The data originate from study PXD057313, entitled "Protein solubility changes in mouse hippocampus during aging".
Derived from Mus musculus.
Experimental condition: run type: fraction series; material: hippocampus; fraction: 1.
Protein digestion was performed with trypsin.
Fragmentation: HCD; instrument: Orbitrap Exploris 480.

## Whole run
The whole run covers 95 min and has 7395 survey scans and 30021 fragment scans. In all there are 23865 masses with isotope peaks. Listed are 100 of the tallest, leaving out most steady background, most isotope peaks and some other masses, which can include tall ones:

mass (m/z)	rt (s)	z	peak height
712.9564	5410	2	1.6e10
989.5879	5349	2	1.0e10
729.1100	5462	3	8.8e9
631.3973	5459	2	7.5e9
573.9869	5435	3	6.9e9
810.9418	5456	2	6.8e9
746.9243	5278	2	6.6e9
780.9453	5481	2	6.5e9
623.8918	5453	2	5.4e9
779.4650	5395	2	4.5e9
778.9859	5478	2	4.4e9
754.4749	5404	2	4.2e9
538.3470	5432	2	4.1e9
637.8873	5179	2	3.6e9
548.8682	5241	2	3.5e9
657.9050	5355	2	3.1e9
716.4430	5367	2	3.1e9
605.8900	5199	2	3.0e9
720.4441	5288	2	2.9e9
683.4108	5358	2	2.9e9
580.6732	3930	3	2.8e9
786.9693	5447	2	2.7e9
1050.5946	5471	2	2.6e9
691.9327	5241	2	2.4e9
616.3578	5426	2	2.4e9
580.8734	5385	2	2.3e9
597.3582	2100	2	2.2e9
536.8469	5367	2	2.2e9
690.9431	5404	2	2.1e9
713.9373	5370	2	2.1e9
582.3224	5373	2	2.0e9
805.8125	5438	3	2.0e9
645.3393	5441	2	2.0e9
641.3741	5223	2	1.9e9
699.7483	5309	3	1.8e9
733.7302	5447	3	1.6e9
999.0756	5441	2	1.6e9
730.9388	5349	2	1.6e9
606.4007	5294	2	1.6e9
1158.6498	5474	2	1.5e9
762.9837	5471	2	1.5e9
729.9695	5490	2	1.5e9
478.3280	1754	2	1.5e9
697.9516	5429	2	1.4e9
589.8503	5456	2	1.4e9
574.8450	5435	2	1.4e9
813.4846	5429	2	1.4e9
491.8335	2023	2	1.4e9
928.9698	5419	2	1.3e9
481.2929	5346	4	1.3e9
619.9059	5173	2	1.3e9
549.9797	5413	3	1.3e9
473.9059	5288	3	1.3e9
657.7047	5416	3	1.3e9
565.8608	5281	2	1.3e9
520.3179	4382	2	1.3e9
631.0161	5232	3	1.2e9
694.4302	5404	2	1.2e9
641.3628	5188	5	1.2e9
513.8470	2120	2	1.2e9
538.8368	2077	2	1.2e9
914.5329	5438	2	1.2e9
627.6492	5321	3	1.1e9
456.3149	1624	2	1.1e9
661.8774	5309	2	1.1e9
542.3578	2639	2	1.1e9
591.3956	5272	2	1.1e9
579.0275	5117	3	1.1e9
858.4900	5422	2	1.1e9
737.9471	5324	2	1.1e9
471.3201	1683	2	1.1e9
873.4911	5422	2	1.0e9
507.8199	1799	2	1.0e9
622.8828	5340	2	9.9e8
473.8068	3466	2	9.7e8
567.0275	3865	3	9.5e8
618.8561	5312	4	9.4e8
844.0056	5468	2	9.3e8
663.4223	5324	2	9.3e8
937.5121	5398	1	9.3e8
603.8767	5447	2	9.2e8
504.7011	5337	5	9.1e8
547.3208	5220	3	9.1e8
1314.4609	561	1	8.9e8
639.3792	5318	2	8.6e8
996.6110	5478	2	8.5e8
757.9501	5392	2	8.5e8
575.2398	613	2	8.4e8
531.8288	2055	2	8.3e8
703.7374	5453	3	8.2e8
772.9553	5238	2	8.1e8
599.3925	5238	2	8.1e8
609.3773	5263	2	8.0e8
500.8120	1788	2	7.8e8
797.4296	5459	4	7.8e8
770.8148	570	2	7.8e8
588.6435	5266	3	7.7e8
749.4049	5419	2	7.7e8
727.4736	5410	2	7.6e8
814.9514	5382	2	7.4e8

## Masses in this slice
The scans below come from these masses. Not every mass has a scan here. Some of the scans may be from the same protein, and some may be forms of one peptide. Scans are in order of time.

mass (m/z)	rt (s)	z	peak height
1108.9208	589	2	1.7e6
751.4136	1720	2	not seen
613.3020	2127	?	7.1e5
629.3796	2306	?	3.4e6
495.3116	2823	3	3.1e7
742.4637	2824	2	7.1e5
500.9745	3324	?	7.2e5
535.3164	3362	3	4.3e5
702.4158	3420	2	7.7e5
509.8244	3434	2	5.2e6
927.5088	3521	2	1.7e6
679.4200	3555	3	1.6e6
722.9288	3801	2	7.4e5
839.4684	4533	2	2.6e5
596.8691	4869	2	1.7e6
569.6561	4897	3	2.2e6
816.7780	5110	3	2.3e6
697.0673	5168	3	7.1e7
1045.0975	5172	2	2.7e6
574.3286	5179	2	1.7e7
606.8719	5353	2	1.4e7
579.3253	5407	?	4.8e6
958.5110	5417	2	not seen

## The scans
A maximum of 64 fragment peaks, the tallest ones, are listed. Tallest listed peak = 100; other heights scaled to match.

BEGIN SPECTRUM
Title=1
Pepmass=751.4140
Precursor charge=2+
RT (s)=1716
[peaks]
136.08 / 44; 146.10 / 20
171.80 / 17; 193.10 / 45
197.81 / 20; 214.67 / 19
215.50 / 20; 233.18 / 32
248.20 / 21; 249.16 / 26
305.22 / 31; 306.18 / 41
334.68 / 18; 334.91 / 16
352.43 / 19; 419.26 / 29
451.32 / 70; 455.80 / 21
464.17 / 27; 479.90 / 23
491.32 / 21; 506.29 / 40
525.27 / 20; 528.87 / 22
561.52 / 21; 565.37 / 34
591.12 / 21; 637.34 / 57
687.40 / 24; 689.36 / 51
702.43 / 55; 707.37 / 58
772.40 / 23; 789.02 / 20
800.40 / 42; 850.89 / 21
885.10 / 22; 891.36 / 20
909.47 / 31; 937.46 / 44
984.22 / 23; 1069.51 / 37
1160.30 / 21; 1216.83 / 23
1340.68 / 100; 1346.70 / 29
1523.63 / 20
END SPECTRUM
Ions assigned:
| m/z | ion |
|---|---|
| 136.08 | immonium Y |
| 305.22 | cleaved tag |
| 419.26 | b1+ |
| 451.32 | y1+ |
| 506.29 | b2+ |
| 565.37 | y2+ |
| 637.34 | b3+ |
| 702.43 | y3+ |
| 772.40 | a4+ |
| 800.40 | b4+ |
| 909.47 | a5+ |
| 937.46 | b5+ |
Best candidate: (+304.21)-NSMYHNK(+304.21)
Confidence: very high
Alternative assignments: none
Protein: Protein arginine N-methyltransferase 8 (Prmt8, Q6PAK3)

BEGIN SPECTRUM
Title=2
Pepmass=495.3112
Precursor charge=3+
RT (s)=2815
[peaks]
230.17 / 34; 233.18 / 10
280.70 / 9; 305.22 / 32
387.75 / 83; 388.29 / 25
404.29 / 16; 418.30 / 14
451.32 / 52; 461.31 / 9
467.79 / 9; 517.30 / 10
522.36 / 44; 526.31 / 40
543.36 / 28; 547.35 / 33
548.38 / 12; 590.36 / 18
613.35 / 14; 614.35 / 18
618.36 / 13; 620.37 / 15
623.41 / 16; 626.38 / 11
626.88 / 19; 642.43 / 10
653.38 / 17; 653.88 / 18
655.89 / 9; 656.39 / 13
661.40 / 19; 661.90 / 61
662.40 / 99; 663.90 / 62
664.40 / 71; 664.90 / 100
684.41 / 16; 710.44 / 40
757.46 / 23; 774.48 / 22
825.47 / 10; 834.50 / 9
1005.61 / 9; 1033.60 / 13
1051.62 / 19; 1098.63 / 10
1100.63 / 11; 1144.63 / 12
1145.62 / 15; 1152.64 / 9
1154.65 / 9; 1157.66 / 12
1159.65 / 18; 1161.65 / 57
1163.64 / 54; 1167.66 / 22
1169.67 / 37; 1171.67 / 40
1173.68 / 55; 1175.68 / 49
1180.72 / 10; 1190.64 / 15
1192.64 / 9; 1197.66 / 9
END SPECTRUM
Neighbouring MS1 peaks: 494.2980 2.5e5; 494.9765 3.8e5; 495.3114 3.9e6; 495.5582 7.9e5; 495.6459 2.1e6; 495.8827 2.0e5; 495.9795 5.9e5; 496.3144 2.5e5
Ions assigned:
| m/z | ion |
|---|---|
| 280.70 | b2++ |
| 305.22 | cleaved tag |
| 387.75 | b4++ |
| 404.29 | b1+ |
| 451.32 | y1+ |
| 517.30 | b7++ |
| 522.36 | y2+ |
| 543.36 | b2-NH3+ |
| 623.41 | y3+ |
| 642.43 | b3-NH3+ |
| 710.44 | y4+ |
| 757.46 | b4-NH3+ |
| 774.48 | b4+ |
| 825.47 | y5+ |
| 1005.61 | a7+ |
| 1033.60 | b7+ |
Best candidate: (+304.21)-VRVDSTAK(+304.21)
Confidence: very high
Alternative assignments: none
Protein: T-complex protein 1 subunit beta (Cct2, P80314)

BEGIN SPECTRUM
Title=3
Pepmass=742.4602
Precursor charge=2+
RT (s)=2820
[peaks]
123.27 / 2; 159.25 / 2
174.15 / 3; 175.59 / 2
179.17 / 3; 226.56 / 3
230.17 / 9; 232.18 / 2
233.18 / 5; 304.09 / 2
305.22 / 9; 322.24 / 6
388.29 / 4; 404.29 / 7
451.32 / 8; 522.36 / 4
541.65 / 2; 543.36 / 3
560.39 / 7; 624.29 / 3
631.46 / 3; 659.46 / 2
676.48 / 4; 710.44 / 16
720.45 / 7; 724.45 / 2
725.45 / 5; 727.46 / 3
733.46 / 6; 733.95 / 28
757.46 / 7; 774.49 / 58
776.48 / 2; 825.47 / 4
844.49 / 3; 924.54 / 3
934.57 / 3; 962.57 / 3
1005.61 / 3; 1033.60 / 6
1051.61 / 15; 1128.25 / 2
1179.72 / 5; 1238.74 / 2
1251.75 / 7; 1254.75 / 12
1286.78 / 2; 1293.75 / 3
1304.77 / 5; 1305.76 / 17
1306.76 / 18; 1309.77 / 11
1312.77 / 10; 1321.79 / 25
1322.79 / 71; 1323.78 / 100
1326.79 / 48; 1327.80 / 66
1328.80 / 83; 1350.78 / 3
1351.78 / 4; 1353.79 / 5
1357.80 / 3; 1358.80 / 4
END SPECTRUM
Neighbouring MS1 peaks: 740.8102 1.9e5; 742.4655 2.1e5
The same neutral mass as scan 2, at another charge and at about the same time. Recurring here: that scan's b1+, b4+, b7+, y1+, y2+, y4+ and y5+.
Ions assigned:
| m/z | ion |
|---|---|
| 305.22 | cleaved tag |
| 404.29 | b1+ |
| 451.32 | y1+ |
| 522.36 | y2+ |
| 543.36 | b2-NH3+ |
| 560.39 | b2+ |
| 631.46 | a3+ |
| 659.46 | b3+ |
| 710.44 | y4+ |
| 733.46 | precursor-H2O++ |
| 733.95 | precursor-NH3++ |
| 757.46 | b4-NH3+ |
| 774.49 | b4+ |
| 825.47 | y5+ |
| 844.49 | b5-NH3+ |
| 924.54 | y6+ |
| 934.57 | a6+ |
| 962.57 | b6+ |
| 1005.61 | a7+ |
| 1033.60 | b7+ |
Best candidate: (+304.21)-VRVDSTAK(+304.21)
Confidence: very high
Alternative assignments: none
Protein: T-complex protein 1 subunit beta (Cct2, P80314)

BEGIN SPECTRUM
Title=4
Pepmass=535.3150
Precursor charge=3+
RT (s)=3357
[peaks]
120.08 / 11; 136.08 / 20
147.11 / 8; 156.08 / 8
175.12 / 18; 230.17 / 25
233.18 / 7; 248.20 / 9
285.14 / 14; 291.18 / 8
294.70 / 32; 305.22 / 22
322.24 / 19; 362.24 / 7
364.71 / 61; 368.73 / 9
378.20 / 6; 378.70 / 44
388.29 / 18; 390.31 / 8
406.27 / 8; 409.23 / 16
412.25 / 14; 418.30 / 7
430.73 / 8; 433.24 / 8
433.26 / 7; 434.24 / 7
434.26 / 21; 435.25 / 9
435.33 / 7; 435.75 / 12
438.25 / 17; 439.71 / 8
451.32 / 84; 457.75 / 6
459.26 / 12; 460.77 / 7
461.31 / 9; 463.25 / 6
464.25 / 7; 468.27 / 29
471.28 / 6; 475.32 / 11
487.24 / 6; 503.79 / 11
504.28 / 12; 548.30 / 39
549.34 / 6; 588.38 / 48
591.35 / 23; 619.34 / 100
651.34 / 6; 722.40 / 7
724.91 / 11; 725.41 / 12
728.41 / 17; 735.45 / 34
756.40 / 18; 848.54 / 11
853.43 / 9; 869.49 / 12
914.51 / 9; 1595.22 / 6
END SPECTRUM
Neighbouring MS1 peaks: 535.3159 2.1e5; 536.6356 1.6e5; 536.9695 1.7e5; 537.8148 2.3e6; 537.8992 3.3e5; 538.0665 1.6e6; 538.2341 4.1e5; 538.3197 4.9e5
Ions assigned:
| m/z | ion |
|---|---|
| 120.08 | immonium F |
| 285.14 | int FH |
| 294.70 | y2++ |
| 305.22 | cleaved tag |
| 378.70 | b4++ |
| 406.27 | a1+ |
| 434.26 | b1+ |
| 435.25 | b5++ |
| 451.32 | y1+ |
| 548.30 | b2+ |
| 588.38 | y2+ |
| 591.35 | a3+ |
| 619.34 | b3+ |
| 728.41 | a4+ |
| 735.45 | y3+ |
| 756.40 | b4+ |
| 848.54 | y4+ |
| 869.49 | b5+ |
Best candidate: (+304.21)-ENAHLFHK(+304.21)
Confidence: very high
Alternative assignments: none
Protein: Solute carrier organic anion transporter family member 1C1 (Slco1c1, Q9ERB5)

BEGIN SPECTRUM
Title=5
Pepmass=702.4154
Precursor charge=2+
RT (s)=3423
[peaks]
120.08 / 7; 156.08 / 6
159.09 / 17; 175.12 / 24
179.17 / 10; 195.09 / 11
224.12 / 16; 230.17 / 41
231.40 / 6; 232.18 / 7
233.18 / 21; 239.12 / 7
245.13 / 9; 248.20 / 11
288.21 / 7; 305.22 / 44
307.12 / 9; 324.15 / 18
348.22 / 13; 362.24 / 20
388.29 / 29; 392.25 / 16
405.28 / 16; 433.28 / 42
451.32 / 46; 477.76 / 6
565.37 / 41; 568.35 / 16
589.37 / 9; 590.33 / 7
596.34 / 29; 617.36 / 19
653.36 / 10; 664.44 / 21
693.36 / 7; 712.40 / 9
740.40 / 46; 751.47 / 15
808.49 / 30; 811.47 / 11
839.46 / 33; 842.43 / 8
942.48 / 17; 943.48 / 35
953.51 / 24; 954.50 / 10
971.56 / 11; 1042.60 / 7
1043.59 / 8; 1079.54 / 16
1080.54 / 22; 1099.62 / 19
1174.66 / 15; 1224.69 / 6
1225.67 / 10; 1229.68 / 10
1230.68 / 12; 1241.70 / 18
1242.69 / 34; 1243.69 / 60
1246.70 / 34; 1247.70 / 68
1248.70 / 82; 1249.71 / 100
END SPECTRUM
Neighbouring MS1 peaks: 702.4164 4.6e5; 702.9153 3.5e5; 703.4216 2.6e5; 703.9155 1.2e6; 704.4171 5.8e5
Ions assigned:
| m/z | ion |
|---|---|
| 305.22 | cleaved tag |
| 362.24 | b1+ |
| 405.28 | a2+ |
| 433.28 | b2+ |
| 451.32 | y1+ |
| 565.37 | y2+ |
| 568.35 | a3+ |
| 596.34 | b3+ |
| 653.36 | b4+ |
| 664.44 | y3+ |
| 712.40 | a5+ |
| 740.40 | b5+ |
| 751.47 | y4+ |
| 808.49 | y5+ |
| 811.47 | a6+ |
| 839.46 | b6+ |
| 953.51 | b7+ |
| 971.56 | y6+ |
| 1042.60 | y7+ |
| 1043.59 | y7+ 13C |
Best candidate: (+304.21)-GAYGSVNK(+304.21)
Confidence: very high
Alternative assignments: none
Protein: Dual specificity mitogen-activated protein kinase kinase 4 (Map2k4, P47809)

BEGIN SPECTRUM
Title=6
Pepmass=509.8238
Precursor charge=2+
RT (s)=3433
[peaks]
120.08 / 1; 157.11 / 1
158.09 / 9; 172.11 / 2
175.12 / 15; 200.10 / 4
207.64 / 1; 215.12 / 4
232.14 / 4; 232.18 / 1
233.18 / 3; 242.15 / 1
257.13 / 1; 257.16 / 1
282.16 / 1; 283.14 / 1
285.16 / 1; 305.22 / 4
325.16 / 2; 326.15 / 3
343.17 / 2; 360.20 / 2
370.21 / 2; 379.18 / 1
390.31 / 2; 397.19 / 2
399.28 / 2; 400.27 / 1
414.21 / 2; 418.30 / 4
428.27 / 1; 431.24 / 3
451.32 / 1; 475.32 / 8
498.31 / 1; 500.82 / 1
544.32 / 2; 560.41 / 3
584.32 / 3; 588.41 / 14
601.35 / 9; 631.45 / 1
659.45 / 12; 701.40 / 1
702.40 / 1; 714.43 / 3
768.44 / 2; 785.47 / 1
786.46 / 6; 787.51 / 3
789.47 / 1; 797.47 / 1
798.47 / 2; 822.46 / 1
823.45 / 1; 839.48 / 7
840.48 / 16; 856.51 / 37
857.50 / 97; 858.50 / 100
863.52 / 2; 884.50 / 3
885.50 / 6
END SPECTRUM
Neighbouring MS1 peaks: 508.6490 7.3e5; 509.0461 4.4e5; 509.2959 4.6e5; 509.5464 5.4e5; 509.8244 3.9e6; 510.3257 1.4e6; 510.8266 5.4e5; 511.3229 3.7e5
Ions assigned:
| m/z | ion |
|---|---|
| 157.11 | y1-H2O+ |
| 158.09 | y1-NH3+ |
| 175.12 | y1+ |
| 215.12 | y2-NH3+ |
| 232.14 | y2+ |
| 242.15 | int GLA |
| 257.13 | int AQG |
| 305.22 | cleaved tag |
| 343.17 | y3-NH3+ |
| 360.20 | y3+ |
| 370.21 | int GLAQ |
| 390.31 | a1+ |
| 414.21 | y4-NH3+ |
| 418.30 | b1+ |
| 431.24 | y4+ |
| 475.32 | b2+ |
| 500.82 | precursor-H2O++ |
| 544.32 | y5+ |
| 560.41 | a3+ |
| 584.32 | y6-NH3+ |
| 588.41 | b3+ |
| 601.35 | y6+ |
| 631.45 | a4+ |
| 659.45 | b4+ |
| 787.51 | b5+ |
Best candidate: (+304.21)-LGLAQGR
Confidence: very high
Alternative assignments: none
Protein: Laminin subunit alpha-5 (Lama5, Q61001)

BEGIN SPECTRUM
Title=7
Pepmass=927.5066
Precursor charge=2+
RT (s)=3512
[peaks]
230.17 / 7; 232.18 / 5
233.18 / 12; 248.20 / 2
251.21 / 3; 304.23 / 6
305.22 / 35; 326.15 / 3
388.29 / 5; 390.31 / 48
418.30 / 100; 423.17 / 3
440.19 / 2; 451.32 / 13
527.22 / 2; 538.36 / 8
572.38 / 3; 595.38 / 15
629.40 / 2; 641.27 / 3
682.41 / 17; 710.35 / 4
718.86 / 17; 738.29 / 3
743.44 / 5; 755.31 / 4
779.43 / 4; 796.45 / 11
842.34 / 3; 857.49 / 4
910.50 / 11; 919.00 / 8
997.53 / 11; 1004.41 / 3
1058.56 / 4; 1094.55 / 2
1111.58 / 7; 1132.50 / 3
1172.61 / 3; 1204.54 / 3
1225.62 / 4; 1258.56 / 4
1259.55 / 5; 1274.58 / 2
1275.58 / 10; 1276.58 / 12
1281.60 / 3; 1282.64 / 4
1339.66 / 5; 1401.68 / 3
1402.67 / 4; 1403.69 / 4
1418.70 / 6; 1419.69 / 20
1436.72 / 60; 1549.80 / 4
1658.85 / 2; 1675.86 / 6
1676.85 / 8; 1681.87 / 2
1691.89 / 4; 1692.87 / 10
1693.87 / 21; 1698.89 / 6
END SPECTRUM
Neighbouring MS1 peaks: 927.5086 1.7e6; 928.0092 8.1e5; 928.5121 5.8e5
Ions assigned:
| m/z | ion |
|---|---|
| 305.22 | cleaved tag |
| 326.15 | int PGGN |
| 390.31 | a1+ |
| 418.30 | b1+ |
| 440.19 | int PGGNN |
| 451.32 | y1+ |
| 527.22 | int PGGNNS |
| 538.36 | y2+ |
| 572.38 | b3+ |
| 595.38 | y3+ |
| 629.40 | b4+ |
| 682.41 | y4+ |
| 710.35 | y12-NH3++ |
| 718.86 | y12++ |
| 743.44 | b5+ |
| 779.43 | y5-NH3+ |
| 796.45 | y5+ |
| 857.49 | b6+ |
| 910.50 | y6+ |
| 919.00 | precursor-NH3++ |
| 997.53 | y7+ |
| 1058.56 | b8+ |
| 1094.55 | y8-NH3+ |
| 1111.58 | y8+ |
| 1172.61 | b9+ |
| 1225.62 | y9+ |
| 1282.64 | y10+ |
| 1339.66 | y11+ |
| 1403.69 | b12+ |
| 1418.70 | y12-H2O+ |
| 1419.69 | y12-NH3+ |
| 1436.72 | y12+ |
Best candidate: (+304.21)-LPGGNNSNNSGSK(+304.21)
Confidence: very high
Alternative assignments: none
Protein: Catenin delta-2 (Ctnnd2, O35927)

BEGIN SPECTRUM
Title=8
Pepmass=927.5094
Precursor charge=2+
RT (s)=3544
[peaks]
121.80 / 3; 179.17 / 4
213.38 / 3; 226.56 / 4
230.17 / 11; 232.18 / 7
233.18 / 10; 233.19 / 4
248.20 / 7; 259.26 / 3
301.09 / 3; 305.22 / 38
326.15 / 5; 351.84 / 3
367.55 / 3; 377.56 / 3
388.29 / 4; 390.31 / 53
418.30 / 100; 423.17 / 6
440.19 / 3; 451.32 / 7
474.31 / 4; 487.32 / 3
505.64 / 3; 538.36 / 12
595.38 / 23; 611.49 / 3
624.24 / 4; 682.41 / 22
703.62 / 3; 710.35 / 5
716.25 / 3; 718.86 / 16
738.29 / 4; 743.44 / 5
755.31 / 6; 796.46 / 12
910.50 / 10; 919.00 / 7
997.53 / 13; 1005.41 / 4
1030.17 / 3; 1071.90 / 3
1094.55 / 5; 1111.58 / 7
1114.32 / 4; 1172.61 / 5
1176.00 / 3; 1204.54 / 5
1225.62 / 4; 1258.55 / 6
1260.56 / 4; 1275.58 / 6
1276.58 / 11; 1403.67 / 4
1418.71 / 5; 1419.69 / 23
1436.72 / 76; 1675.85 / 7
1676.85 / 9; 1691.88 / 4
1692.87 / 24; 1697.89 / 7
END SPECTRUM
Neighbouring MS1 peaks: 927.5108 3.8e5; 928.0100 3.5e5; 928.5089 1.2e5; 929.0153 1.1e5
The same precursor as scan 7. Shared peaks include that scan's y4+, y5+, y6+, y7+, y8+, y9+, y12+ and y12++.
Ions assigned:
| m/z | ion |
|---|---|
| 305.22 | cleaved tag |
| 326.15 | int PGGN |
| 390.31 | a1+ |
| 418.30 | b1+ |
| 440.19 | int PGGNN |
| 451.32 | y1+ |
| 538.36 | y2+ |
| 595.38 | y3+ |
| 682.41 | y4+ |
| 710.35 | y12-NH3++ |
| 718.86 | y12++ |
| 743.44 | b5+ |
| 796.46 | y5+ |
| 910.50 | y6+ |
| 919.00 | precursor-NH3++ |
| 997.53 | y7+ |
| 1094.55 | y8-NH3+ |
| 1111.58 | y8+ |
| 1172.61 | b9+ |
| 1225.62 | y9+ |
| 1418.71 | y12-H2O+ |
| 1419.69 | y12-NH3+ |
| 1436.72 | y12+ |
Best candidate: (+304.21)-LPGGNNSNNSGSK(+304.21)
Confidence: very high
Alternative assignments: none
Protein: Catenin delta-2 (Ctnnd2, O35927)

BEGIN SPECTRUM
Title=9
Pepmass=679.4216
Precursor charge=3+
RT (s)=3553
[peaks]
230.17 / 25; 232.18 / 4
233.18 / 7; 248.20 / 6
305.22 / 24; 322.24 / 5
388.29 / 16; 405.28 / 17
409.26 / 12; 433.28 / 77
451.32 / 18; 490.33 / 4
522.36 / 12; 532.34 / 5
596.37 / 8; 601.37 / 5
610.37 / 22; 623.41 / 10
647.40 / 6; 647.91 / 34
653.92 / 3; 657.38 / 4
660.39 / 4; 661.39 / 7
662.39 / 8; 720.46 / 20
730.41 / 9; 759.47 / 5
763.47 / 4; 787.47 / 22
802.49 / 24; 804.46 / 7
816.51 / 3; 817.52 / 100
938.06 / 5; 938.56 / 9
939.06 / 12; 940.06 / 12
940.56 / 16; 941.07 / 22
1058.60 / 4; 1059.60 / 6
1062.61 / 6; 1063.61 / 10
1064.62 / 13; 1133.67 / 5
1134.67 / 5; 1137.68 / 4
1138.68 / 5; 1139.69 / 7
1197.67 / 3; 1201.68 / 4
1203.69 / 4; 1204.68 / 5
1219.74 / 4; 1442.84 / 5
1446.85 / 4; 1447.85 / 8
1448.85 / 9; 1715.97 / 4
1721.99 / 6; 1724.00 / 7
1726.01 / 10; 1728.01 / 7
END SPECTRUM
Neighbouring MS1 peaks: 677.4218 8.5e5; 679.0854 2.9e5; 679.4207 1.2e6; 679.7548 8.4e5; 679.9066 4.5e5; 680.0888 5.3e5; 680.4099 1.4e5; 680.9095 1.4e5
Ions assigned:
| m/z | ion |
|---|---|
| 305.22 | cleaved tag |
| 405.28 | a1+ |
| 409.26 | y5++ |
| 433.28 | b1+ |
| 451.32 | y1+ |
| 490.33 | int GK(+304.21) |
| 522.36 | y2+ |
| 601.37 | b3+ |
| 610.37 | b6++ |
| 623.41 | y3+ |
| 653.92 | y7++ |
| 720.46 | y4+ |
| 730.41 | b4+ |
| 787.47 | int PAEGK(+304.21) |
| 802.49 | y10++ |
| 817.52 | y5+ |
| 1219.74 | b6+ |
Best candidate: (+304.21)-QPAEGK(+304.21)PPTAK(+304.21)
Confidence: very high
Alternative assignments: none
Protein: Choline O-acetyltransferase (Chat, Q8BQV2)

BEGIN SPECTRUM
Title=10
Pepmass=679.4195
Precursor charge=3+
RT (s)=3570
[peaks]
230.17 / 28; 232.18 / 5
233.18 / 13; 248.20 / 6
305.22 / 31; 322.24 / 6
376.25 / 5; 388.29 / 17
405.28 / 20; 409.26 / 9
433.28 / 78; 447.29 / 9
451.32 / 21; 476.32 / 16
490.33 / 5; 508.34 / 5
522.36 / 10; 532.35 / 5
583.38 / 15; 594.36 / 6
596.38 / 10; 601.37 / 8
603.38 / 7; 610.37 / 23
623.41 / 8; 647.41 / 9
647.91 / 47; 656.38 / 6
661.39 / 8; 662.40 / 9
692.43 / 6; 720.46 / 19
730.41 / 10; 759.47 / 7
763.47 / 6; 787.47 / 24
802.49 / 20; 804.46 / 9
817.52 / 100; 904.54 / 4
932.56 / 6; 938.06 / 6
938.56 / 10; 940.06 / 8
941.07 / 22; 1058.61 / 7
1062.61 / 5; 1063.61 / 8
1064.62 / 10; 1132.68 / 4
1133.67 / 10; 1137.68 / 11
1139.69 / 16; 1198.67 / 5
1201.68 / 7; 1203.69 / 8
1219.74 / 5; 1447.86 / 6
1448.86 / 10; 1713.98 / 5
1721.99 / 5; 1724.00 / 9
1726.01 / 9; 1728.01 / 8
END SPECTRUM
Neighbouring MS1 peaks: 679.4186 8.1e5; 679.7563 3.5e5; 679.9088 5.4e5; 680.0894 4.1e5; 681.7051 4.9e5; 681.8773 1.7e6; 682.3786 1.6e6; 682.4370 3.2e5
The same precursor as scan 9 and at about the same time. Recurring here: that scan's b6++, y1+, y2+, y3+, y4+, y5+, y5++ and y10++.
Ions assigned:
| m/z | ion |
|---|---|
| 305.22 | cleaved tag |
| 405.28 | a1+ |
| 409.26 | y5++ |
| 433.28 | b1+ |
| 451.32 | y1+ |
| 522.36 | y2+ |
| 601.37 | b3+ |
| 610.37 | b6++ |
| 623.41 | y3+ |
| 720.46 | y4+ |
| 730.41 | b4+ |
| 787.47 | int PAEGK(+304.21) |
| 802.49 | y10++ |
| 817.52 | y5+ |
| 1219.74 | b6+ |
Best candidate: (+304.21)-QPAEGK(+304.21)PPTAK(+304.21)
Confidence: very high
Alternative assignments: none
Protein: Choline O-acetyltransferase (Chat, Q8BQV2)

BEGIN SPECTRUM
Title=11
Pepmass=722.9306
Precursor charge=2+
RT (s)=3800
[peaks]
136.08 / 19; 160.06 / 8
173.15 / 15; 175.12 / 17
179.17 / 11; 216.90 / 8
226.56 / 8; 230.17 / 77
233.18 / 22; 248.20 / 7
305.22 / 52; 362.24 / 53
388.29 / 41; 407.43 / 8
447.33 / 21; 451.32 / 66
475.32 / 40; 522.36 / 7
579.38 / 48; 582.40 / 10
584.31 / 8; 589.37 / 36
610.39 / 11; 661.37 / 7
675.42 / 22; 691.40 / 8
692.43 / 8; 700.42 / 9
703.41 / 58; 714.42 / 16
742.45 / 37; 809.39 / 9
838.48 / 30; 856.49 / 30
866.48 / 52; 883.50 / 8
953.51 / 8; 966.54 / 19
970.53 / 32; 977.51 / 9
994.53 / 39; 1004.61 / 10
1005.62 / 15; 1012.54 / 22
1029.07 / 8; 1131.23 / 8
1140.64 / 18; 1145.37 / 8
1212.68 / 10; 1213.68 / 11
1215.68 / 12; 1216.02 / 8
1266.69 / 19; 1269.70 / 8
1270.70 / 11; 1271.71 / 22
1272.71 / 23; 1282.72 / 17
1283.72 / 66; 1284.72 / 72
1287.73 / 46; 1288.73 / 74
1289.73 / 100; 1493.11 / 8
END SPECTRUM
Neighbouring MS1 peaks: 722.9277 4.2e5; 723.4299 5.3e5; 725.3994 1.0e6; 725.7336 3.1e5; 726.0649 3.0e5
Ions assigned:
| m/z | ion |
|---|---|
| 136.08 | immonium Y |
| 305.22 | cleaved tag |
| 362.24 | b1+ |
| 447.33 | a2+ |
| 451.32 | y1+ |
| 475.32 | b2+ |
| 579.38 | y2+ |
| 589.37 | b3+ |
| 675.42 | a4+ |
| 703.41 | b4+ |
| 714.42 | precursor-NH3++ |
| 742.45 | y3+ |
| 838.48 | y4-H2O+ |
| 856.49 | y4+ |
| 866.48 | b5+ |
| 953.51 | y5-NH3+ |
| 966.54 | a6+ |
| 970.53 | y5+ |
| 977.51 | b6-NH3+ |
| 994.53 | b6+ |
Best candidate: (+304.21)-GINNYQK(+304.21)
Confidence: very high
Alternative assignments: none
Protein: RING finger protein 113A (Rnf113a2, Q9D7A3)

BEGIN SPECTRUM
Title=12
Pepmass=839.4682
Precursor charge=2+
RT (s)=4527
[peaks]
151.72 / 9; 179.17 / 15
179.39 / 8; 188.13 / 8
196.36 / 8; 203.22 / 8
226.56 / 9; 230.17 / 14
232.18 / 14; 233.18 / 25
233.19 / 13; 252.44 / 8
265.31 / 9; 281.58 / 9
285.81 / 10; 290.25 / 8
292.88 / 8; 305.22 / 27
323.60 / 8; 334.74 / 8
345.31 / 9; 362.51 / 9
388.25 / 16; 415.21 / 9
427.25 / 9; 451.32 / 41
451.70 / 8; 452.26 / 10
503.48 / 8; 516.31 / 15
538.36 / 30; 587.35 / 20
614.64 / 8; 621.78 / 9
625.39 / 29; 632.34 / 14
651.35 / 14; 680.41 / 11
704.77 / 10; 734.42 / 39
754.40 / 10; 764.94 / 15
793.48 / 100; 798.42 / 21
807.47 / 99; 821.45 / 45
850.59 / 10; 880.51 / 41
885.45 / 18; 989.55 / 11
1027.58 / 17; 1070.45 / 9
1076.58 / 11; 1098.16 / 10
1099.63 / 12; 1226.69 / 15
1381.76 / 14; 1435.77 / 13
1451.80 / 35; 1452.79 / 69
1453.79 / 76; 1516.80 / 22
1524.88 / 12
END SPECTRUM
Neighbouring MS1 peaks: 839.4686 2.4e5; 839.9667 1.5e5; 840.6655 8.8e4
Ions assigned:
| m/z | ion |
|---|---|
| 305.22 | cleaved tag |
| 451.32 | y1+ |
| 452.26 | b1+ |
| 516.31 | b2-CH4SO+ |
| 538.36 | y2+ |
| 587.35 | b3-CH4SO+ |
| 625.39 | y3+ |
| 651.35 | b3+ |
| 734.42 | b4-CH4SO+ |
| 793.48 | y5+ |
| 798.42 | b4+ |
| 807.47 | precursor-CH4SO++ |
| 821.45 | b5-CH4SO+ |
| 880.51 | y6+ |
| 885.45 | b5+ |
| 989.55 | b7-CH4SO+ |
| 1027.58 | y7+ |
| 1076.58 | b8-CH4SO+ |
| 1226.69 | y9+ |
Best candidate: (+304.21)-M(+15.99)QAFSPASSK(+304.21)
Confidence: very high
Alternative assignments: none
Protein: Laminin subunit alpha-5 (Lama5, Q61001)

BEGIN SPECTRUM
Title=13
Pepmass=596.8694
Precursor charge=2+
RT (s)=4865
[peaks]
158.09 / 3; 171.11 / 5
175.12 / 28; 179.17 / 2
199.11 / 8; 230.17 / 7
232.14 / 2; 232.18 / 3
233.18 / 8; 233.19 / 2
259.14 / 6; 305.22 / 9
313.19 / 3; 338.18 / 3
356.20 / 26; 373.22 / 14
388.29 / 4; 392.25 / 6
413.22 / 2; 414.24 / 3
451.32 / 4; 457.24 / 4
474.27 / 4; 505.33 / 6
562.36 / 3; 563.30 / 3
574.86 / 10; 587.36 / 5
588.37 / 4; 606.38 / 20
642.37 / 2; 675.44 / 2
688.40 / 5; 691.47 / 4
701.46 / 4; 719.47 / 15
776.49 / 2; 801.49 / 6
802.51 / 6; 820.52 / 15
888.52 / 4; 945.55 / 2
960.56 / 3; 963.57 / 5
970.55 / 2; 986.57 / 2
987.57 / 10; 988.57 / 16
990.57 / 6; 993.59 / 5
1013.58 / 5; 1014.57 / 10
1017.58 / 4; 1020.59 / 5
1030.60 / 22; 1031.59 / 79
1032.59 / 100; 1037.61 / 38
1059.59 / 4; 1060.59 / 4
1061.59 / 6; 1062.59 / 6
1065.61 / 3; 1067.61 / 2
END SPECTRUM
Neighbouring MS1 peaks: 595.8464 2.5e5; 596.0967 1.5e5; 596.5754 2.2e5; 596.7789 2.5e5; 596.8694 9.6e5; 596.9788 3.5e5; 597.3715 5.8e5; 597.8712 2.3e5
Ions assigned:
| m/z | ion |
|---|---|
| 158.09 | y1-NH3+ |
| 175.12 | y1+ |
| 259.14 | y2-NH3+ |
| 305.22 | cleaved tag |
| 356.20 | y3-NH3+ |
| 373.22 | y3+ |
| 392.25 | b1+ |
| 457.24 | y4-NH3+ |
| 474.27 | y4+ |
| 505.33 | b2+ |
| 587.36 | y5+ |
| 588.37 | b3-H2O+ |
| 606.38 | b3+ |
| 688.40 | y6+ |
| 691.47 | a4+ |
| 701.46 | b4-H2O+ |
| 719.47 | b4+ |
| 801.49 | y7+ |
| 802.51 | b5-H2O+ |
| 820.52 | b5+ |
Best candidate: (+304.21)-SLTLTPTR
Confidence: very high
Alternative assignments: none
Protein: Girdin (Ccdc88a, Q5SNZ0)

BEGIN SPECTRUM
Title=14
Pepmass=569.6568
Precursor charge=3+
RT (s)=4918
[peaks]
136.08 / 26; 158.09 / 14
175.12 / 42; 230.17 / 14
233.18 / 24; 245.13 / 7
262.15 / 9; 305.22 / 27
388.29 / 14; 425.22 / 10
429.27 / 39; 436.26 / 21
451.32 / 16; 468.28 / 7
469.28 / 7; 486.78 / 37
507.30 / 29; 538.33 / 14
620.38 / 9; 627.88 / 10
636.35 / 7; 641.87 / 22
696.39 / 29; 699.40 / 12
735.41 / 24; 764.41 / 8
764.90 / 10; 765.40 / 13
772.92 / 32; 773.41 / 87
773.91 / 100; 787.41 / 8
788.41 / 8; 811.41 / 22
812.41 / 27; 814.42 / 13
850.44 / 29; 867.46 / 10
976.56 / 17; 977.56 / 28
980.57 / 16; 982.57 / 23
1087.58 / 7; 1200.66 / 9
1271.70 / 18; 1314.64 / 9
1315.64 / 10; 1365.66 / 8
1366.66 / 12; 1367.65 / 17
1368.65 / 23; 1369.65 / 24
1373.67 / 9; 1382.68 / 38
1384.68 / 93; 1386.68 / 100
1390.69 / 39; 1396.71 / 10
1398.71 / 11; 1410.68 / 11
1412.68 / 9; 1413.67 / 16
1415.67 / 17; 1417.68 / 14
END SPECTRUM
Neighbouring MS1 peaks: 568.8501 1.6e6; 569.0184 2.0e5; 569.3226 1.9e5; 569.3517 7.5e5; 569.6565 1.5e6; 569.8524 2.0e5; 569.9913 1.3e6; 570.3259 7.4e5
Ions assigned:
| m/z | ion |
|---|---|
| 136.08 | immonium Y |
| 158.09 | y1-NH3+ |
| 175.12 | y1+ |
| 245.13 | y2-NH3+ |
| 262.15 | y2+ |
| 305.22 | cleaved tag |
| 425.22 | y3+ |
| 429.27 | y4++ |
| 436.26 | b1+ |
| 486.78 | y5++ |
| 507.30 | b2+ |
| 620.38 | b3+ |
| 636.35 | y8++ |
| 641.87 | b6++ |
| 735.41 | b4+ |
| 850.44 | b5+ |
| 1087.58 | y6+ |
| 1200.66 | y7+ |
| 1271.70 | y8+ |
Best candidate: (+304.21)-MAIDDK(+304.21)YSR
Confidence: very high
Alternative assignments: none
Protein: U4/U6.U5 tri-snRNP-associated protein 1 (Sart1, Q9Z315)

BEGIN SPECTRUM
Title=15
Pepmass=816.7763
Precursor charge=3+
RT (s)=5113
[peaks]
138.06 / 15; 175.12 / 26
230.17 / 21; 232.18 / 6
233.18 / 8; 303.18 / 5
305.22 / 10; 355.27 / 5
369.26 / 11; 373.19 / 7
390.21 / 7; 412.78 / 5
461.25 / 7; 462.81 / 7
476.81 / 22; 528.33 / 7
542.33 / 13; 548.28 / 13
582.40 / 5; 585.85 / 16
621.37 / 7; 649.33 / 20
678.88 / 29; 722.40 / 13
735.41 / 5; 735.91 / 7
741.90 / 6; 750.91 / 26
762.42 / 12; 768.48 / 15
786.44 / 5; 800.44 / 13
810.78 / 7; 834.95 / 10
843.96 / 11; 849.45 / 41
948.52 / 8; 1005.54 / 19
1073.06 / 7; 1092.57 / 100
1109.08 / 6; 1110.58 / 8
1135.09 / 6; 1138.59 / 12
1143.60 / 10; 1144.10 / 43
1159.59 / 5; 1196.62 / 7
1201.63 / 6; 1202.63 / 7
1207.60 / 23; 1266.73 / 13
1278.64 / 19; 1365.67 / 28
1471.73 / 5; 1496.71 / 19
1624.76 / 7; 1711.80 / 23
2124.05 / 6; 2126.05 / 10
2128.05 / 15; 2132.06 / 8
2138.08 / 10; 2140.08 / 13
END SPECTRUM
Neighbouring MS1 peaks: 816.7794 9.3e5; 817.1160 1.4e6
Ions assigned:
| m/z | ion |
|---|---|
| 175.12 | y1+ |
| 303.18 | y2+ |
| 305.22 | cleaved tag |
| 369.26 | b1++ |
| 373.19 | y3-NH3+ |
| 390.21 | y3+ |
| 412.78 | b2++ |
| 461.25 | y4+ |
| 476.81 | b3++ |
| 542.33 | b4++ |
| 548.28 | y5+ |
| 585.85 | b5++ |
| 621.37 | b6++ |
| 649.33 | y6+ |
| 678.88 | b7++ |
| 722.40 | b8++ |
| 741.90 | b9-H2O++ |
| 750.91 | b9++ |
| 762.42 | y7+ |
| 800.44 | b10++ |
| 810.78 | precursor-H2O+++ |
| 834.95 | b11-H2O++ |
| 843.96 | b11++ |
| 849.45 | y8+ |
| 948.52 | y9+ |
| 1005.54 | y10+ |
| 1092.57 | y11+ |
| 1207.60 | y12+ |
| 1278.64 | y13+ |
| 1365.67 | y14+ |
| 1496.71 | y15+ |
| 1624.76 | y16+ |
| 1711.80 | y17+ |
Best candidate: (+304.21)-K(+304.21)SQMSADSGVSLTSASQR
Confidence: very high
Alternative assignments: none
Protein: MAP kinase-activating death domain protein (Madd, Q80U28)

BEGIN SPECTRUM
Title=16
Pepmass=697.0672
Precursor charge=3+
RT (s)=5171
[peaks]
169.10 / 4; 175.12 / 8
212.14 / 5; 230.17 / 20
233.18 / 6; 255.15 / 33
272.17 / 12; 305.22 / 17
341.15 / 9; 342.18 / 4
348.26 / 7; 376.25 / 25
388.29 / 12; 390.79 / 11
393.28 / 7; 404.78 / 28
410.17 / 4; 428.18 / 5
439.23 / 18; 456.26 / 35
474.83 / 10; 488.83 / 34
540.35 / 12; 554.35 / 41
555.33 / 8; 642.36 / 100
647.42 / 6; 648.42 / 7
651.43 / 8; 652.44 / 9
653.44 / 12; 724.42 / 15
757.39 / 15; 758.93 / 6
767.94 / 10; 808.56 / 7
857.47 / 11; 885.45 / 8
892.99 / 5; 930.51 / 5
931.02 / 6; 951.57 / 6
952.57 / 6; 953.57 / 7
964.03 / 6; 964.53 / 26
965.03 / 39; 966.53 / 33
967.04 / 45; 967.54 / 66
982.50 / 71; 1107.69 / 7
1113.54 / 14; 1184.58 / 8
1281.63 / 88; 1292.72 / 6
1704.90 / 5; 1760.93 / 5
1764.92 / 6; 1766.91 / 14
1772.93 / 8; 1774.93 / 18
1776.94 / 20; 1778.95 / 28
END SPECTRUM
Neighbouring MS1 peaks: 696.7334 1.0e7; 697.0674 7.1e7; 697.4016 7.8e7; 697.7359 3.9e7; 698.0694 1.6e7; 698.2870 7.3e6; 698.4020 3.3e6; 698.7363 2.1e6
Ions assigned:
| m/z | ion |
|---|---|
| 169.10 | int PA |
| 175.12 | y1+ |
| 255.15 | y2-NH3+ |
| 272.17 | y2+ |
| 305.22 | cleaved tag |
| 341.15 | int PQD |
| 342.18 | y3-NH3+ |
| 348.26 | a1+ |
| 376.25 | b1+ |
| 404.78 | b2++ |
| 428.18 | int PQDS |
| 439.23 | y4-NH3+ |
| 456.26 | y4+ |
| 488.83 | b4++ |
| 554.35 | b5++ |
| 555.33 | y5+ |
| 642.36 | y6+ |
| 724.42 | b8++ |
| 757.39 | y7+ |
| 758.93 | b9-H2O++ |
| 767.94 | b9++ |
| 808.56 | b2+ |
| 857.47 | y13++ |
| 885.45 | y8+ |
| 982.50 | y9+ |
| 1107.69 | b5+ |
| 1113.54 | y10+ |
| 1184.58 | y11+ |
| 1281.63 | y12+ |
Best candidate: (+304.21)-AK(+304.21)PAMPQDSVPSPR
Confidence: very high
Alternative assignments: none
Protein: ATP-citrate synthase (Acly, Q3V117)

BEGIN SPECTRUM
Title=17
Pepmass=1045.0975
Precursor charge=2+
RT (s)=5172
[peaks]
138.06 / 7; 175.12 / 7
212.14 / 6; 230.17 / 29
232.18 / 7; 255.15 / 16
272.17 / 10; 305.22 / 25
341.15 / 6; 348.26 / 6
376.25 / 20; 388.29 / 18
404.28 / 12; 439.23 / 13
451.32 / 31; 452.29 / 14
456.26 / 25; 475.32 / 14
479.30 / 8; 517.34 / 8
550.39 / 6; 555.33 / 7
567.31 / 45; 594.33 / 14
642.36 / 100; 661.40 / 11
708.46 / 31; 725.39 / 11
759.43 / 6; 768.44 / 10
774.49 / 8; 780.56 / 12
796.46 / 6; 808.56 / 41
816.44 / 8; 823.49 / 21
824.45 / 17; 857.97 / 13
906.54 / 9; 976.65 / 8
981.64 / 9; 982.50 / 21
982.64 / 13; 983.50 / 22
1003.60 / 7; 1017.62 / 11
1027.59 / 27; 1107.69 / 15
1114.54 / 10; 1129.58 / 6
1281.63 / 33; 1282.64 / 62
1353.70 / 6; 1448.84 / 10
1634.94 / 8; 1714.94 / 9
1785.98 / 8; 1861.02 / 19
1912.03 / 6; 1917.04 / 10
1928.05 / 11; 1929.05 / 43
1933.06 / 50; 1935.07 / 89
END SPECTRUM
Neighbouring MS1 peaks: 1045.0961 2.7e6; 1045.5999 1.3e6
Same neutral mass as scan 16, in a different charge state and at about the same time. Recurring here: scan 16's b5+, y1+, y2+, y4+, y5+, y6+, y9+ and y12+.
Ions assigned:
| m/z | ion |
|---|---|
| 175.12 | y1+ |
| 255.15 | y2-NH3+ |
| 272.17 | y2+ |
| 305.22 | cleaved tag |
| 341.15 | int PQD |
| 348.26 | a1+ |
| 376.25 | b1+ |
| 439.23 | y4-NH3+ |
| 456.26 | y4+ |
| 555.33 | y5+ |
| 642.36 | y6+ |
| 759.43 | b9-NH3++ |
| 780.56 | a2+ |
| 808.56 | b2+ |
| 976.65 | b4+ |
| 982.50 | y9+ |
| 983.50 | y9+ 13C |
| 1107.69 | b5+ |
| 1281.63 | y12+ |
Best candidate: (+304.21)-AK(+304.21)PAMPQDSVPSPR
Confidence: very high
Alternative assignments: none
Protein: ATP-citrate synthase (Acly, Q3V117)

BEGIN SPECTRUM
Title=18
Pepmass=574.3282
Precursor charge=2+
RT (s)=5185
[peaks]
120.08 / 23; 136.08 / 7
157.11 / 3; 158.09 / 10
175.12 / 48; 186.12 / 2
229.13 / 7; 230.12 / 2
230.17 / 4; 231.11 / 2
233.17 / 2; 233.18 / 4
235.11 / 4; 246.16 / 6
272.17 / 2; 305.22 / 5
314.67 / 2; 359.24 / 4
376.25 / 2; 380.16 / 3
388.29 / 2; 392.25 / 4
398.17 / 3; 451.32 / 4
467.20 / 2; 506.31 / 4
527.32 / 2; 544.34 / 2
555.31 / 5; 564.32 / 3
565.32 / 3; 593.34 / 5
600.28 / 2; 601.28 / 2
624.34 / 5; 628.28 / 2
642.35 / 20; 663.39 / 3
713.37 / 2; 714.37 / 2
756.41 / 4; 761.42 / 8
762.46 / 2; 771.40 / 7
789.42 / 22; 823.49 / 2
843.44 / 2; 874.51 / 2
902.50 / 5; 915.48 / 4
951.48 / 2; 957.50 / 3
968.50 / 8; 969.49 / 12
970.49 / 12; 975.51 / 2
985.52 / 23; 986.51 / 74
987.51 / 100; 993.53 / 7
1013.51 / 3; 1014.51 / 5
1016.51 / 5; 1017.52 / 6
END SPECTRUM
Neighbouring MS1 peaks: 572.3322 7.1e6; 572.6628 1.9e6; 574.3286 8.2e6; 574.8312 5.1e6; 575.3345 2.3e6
Ions assigned:
| m/z | ion |
|---|---|
| 120.08 | immonium F |
| 136.08 | immonium Y |
| 157.11 | y1-H2O+ |
| 158.09 | y1-NH3+ |
| 175.12 | y1+ |
| 229.13 | y2-NH3+ |
| 246.16 | y2+ |
| 305.22 | cleaved tag |
| 359.24 | y3+ |
| 380.16 | int YSF-H2O |
| 392.25 | b1+ |
| 398.17 | int YSF |
| 506.31 | y4+ |
| 527.32 | a2+ |
| 555.31 | b2+ |
| 565.32 | precursor-H2O++ |
| 593.34 | y5+ |
| 624.34 | b3-H2O+ |
| 642.35 | b3+ |
| 756.41 | y6+ |
| 761.42 | a4+ |
| 771.40 | b4-H2O+ |
| 789.42 | b4+ |
| 874.51 | a5+ |
| 902.50 | b5+ |
Best candidate: (+304.21)-SYSFIAR
Confidence: very high
Alternative assignments: none
Protein: Calcium homeostasis endoplasmic reticulum protein (Cherp, Q8CGZ0)

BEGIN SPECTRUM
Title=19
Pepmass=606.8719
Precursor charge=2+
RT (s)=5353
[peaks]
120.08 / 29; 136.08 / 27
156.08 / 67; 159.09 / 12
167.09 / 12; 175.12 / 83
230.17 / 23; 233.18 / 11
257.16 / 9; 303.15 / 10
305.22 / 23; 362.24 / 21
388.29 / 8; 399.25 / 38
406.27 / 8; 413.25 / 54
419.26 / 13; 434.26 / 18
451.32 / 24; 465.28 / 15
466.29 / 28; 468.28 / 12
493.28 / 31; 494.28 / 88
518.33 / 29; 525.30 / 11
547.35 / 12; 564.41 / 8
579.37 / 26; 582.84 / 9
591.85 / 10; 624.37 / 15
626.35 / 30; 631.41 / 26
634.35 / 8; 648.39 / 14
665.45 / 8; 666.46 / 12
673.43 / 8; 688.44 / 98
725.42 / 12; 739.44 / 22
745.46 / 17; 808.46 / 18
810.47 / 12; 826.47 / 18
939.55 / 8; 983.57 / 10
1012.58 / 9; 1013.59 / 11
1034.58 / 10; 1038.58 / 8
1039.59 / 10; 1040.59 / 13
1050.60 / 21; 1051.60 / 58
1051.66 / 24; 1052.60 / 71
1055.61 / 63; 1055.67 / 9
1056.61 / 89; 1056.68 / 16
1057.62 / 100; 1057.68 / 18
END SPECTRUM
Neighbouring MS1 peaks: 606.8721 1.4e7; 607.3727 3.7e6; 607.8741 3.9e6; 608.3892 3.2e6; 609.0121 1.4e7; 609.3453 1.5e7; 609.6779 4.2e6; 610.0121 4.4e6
Ions assigned:
| m/z | ion |
|---|---|
| 136.08 | immonium Y |
| 175.12 | y1+ |
| 257.16 | y2-NH3+ |
| 305.22 | cleaved tag |
| 468.28 | b1+ |
| 525.30 | b2+ |
| 624.37 | b3+ |
| 688.44 | y6+ |
| 725.42 | b4+ |
| 745.46 | y7+ |
| 808.46 | b5-H2O+ |
| 826.47 | b5+ |
| 939.55 | b6+ |
Best candidate: (+304.21)-YGVTTIVR
Confidence: low
Alternative assignments: (+304.21)-YGVTTLVR (low)
Protein: Protein tyrosine phosphatase type IVA 1 (Ptp4a1, Q63739) (or a close relative)

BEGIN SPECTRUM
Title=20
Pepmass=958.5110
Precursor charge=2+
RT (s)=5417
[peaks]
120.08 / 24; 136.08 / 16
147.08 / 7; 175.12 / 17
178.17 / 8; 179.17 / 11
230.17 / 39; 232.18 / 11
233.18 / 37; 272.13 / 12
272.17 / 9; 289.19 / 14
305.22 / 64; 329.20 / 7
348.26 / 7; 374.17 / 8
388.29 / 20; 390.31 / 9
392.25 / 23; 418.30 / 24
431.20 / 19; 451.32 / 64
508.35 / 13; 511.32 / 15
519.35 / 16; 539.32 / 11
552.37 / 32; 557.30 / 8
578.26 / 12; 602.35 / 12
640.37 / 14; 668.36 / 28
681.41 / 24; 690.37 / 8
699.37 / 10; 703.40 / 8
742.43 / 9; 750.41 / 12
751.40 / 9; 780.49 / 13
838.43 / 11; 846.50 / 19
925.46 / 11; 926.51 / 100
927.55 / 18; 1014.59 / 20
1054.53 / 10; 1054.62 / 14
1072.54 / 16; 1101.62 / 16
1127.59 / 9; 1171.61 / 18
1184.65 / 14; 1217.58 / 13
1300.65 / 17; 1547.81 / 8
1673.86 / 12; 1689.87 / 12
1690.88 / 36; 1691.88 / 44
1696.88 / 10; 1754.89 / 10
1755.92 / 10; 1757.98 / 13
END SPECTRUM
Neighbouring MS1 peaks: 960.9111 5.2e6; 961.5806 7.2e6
Ions assigned:
| m/z | ion |
|---|---|
| 120.08 | immonium F |
| 305.22 | cleaved tag |
| 392.25 | b1+ |
| 451.32 | y1+ |
| 511.32 | a2+ |
| 539.32 | b2+ |
| 552.37 | y2+ |
| 640.37 | a3+ |
| 668.36 | b3+ |
| 681.41 | y3+ |
| 751.40 | b4-CH4SO+ |
| 780.49 | y4+ |
| 838.43 | b5-CH4SO+ |
| 925.46 | b6-CH4SO+ |
| 926.51 | precursor-CH4SO++ |
| 927.55 | y5+ |
| 1014.59 | y6+ |
| 1072.54 | b7-CH4SO+ |
| 1101.62 | y7+ |
| 1171.61 | b8-CH4SO+ |
| 1184.65 | y8-CH4SO+ |
| 1217.58 | b8-H2O+ |
| 1300.65 | b9-CH4SO+ |
Best candidate: (+304.21)-SFEM(+15.99)SSFVETK(+304.21)
Confidence: very high
Alternative assignments: none
Protein: 1-phosphatidylinositol 4,5-bisphosphate phosphodiesterase beta-1 (Plcb1, Q9Z1B3)

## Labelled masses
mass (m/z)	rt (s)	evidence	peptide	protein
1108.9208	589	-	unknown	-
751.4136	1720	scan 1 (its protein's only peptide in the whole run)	(+304.21)-NSMYHNK(+304.21)	Prmt8 (rests on one peptide)
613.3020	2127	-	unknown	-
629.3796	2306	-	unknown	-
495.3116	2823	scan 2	(+304.21)-VRVDSTAK(+304.21)	Cct2
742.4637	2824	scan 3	(+304.21)-VRVDSTAK(+304.21)	Cct2
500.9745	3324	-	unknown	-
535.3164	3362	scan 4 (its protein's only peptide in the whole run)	(+304.21)-ENAHLFHK(+304.21)	Slco1c1 (rests on one peptide)
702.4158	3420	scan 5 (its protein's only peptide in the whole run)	(+304.21)-GAYGSVNK(+304.21)	Map2k4 (rests on one peptide)
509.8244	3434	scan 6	(+304.21)-LGLAQGR	Lama5
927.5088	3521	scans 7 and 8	(+304.21)-LPGGNNSNNSGSK(+304.21)	Ctnnd2
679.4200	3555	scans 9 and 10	(+304.21)-QPAEGK(+304.21)PPTAK(+304.21)	Chat
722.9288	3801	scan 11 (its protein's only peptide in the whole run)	(+304.21)-GINNYQK(+304.21)	Rnf113a2 (rests on one peptide)
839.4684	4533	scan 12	(+304.21)-M(+15.99)QAFSPASSK(+304.21)	Lama5
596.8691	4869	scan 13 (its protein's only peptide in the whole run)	(+304.21)-SLTLTPTR	Ccdc88a (rests on one peptide)
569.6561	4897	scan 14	(+304.21)-MAIDDK(+304.21)YSR	Sart1
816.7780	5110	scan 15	(+304.21)-K(+304.21)SQMSADSGVSLTSASQR	Madd
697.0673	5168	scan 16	(+304.21)-AK(+304.21)PAMPQDSVPSPR	Acly
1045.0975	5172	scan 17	(+304.21)-AK(+304.21)PAMPQDSVPSPR	Acly
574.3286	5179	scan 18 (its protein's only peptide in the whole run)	(+304.21)-SYSFIAR	Cherp (rests on one peptide)
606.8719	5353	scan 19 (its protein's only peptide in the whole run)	(+304.21)-YGVTTIVR (I or L uncertain)	Ptp4a1 (or a close relative) (rests on one peptide)
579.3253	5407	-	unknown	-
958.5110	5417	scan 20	(+304.21)-SFEM(+15.99)SSFVETK(+304.21)	Plcb1

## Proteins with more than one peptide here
- Scans 6 and 12: 2 peptides of Laminin subunit alpha-5 (Lama5, Q61001). These scans cover residues 2474-2483 and 2585-2591 of its 3718 residues.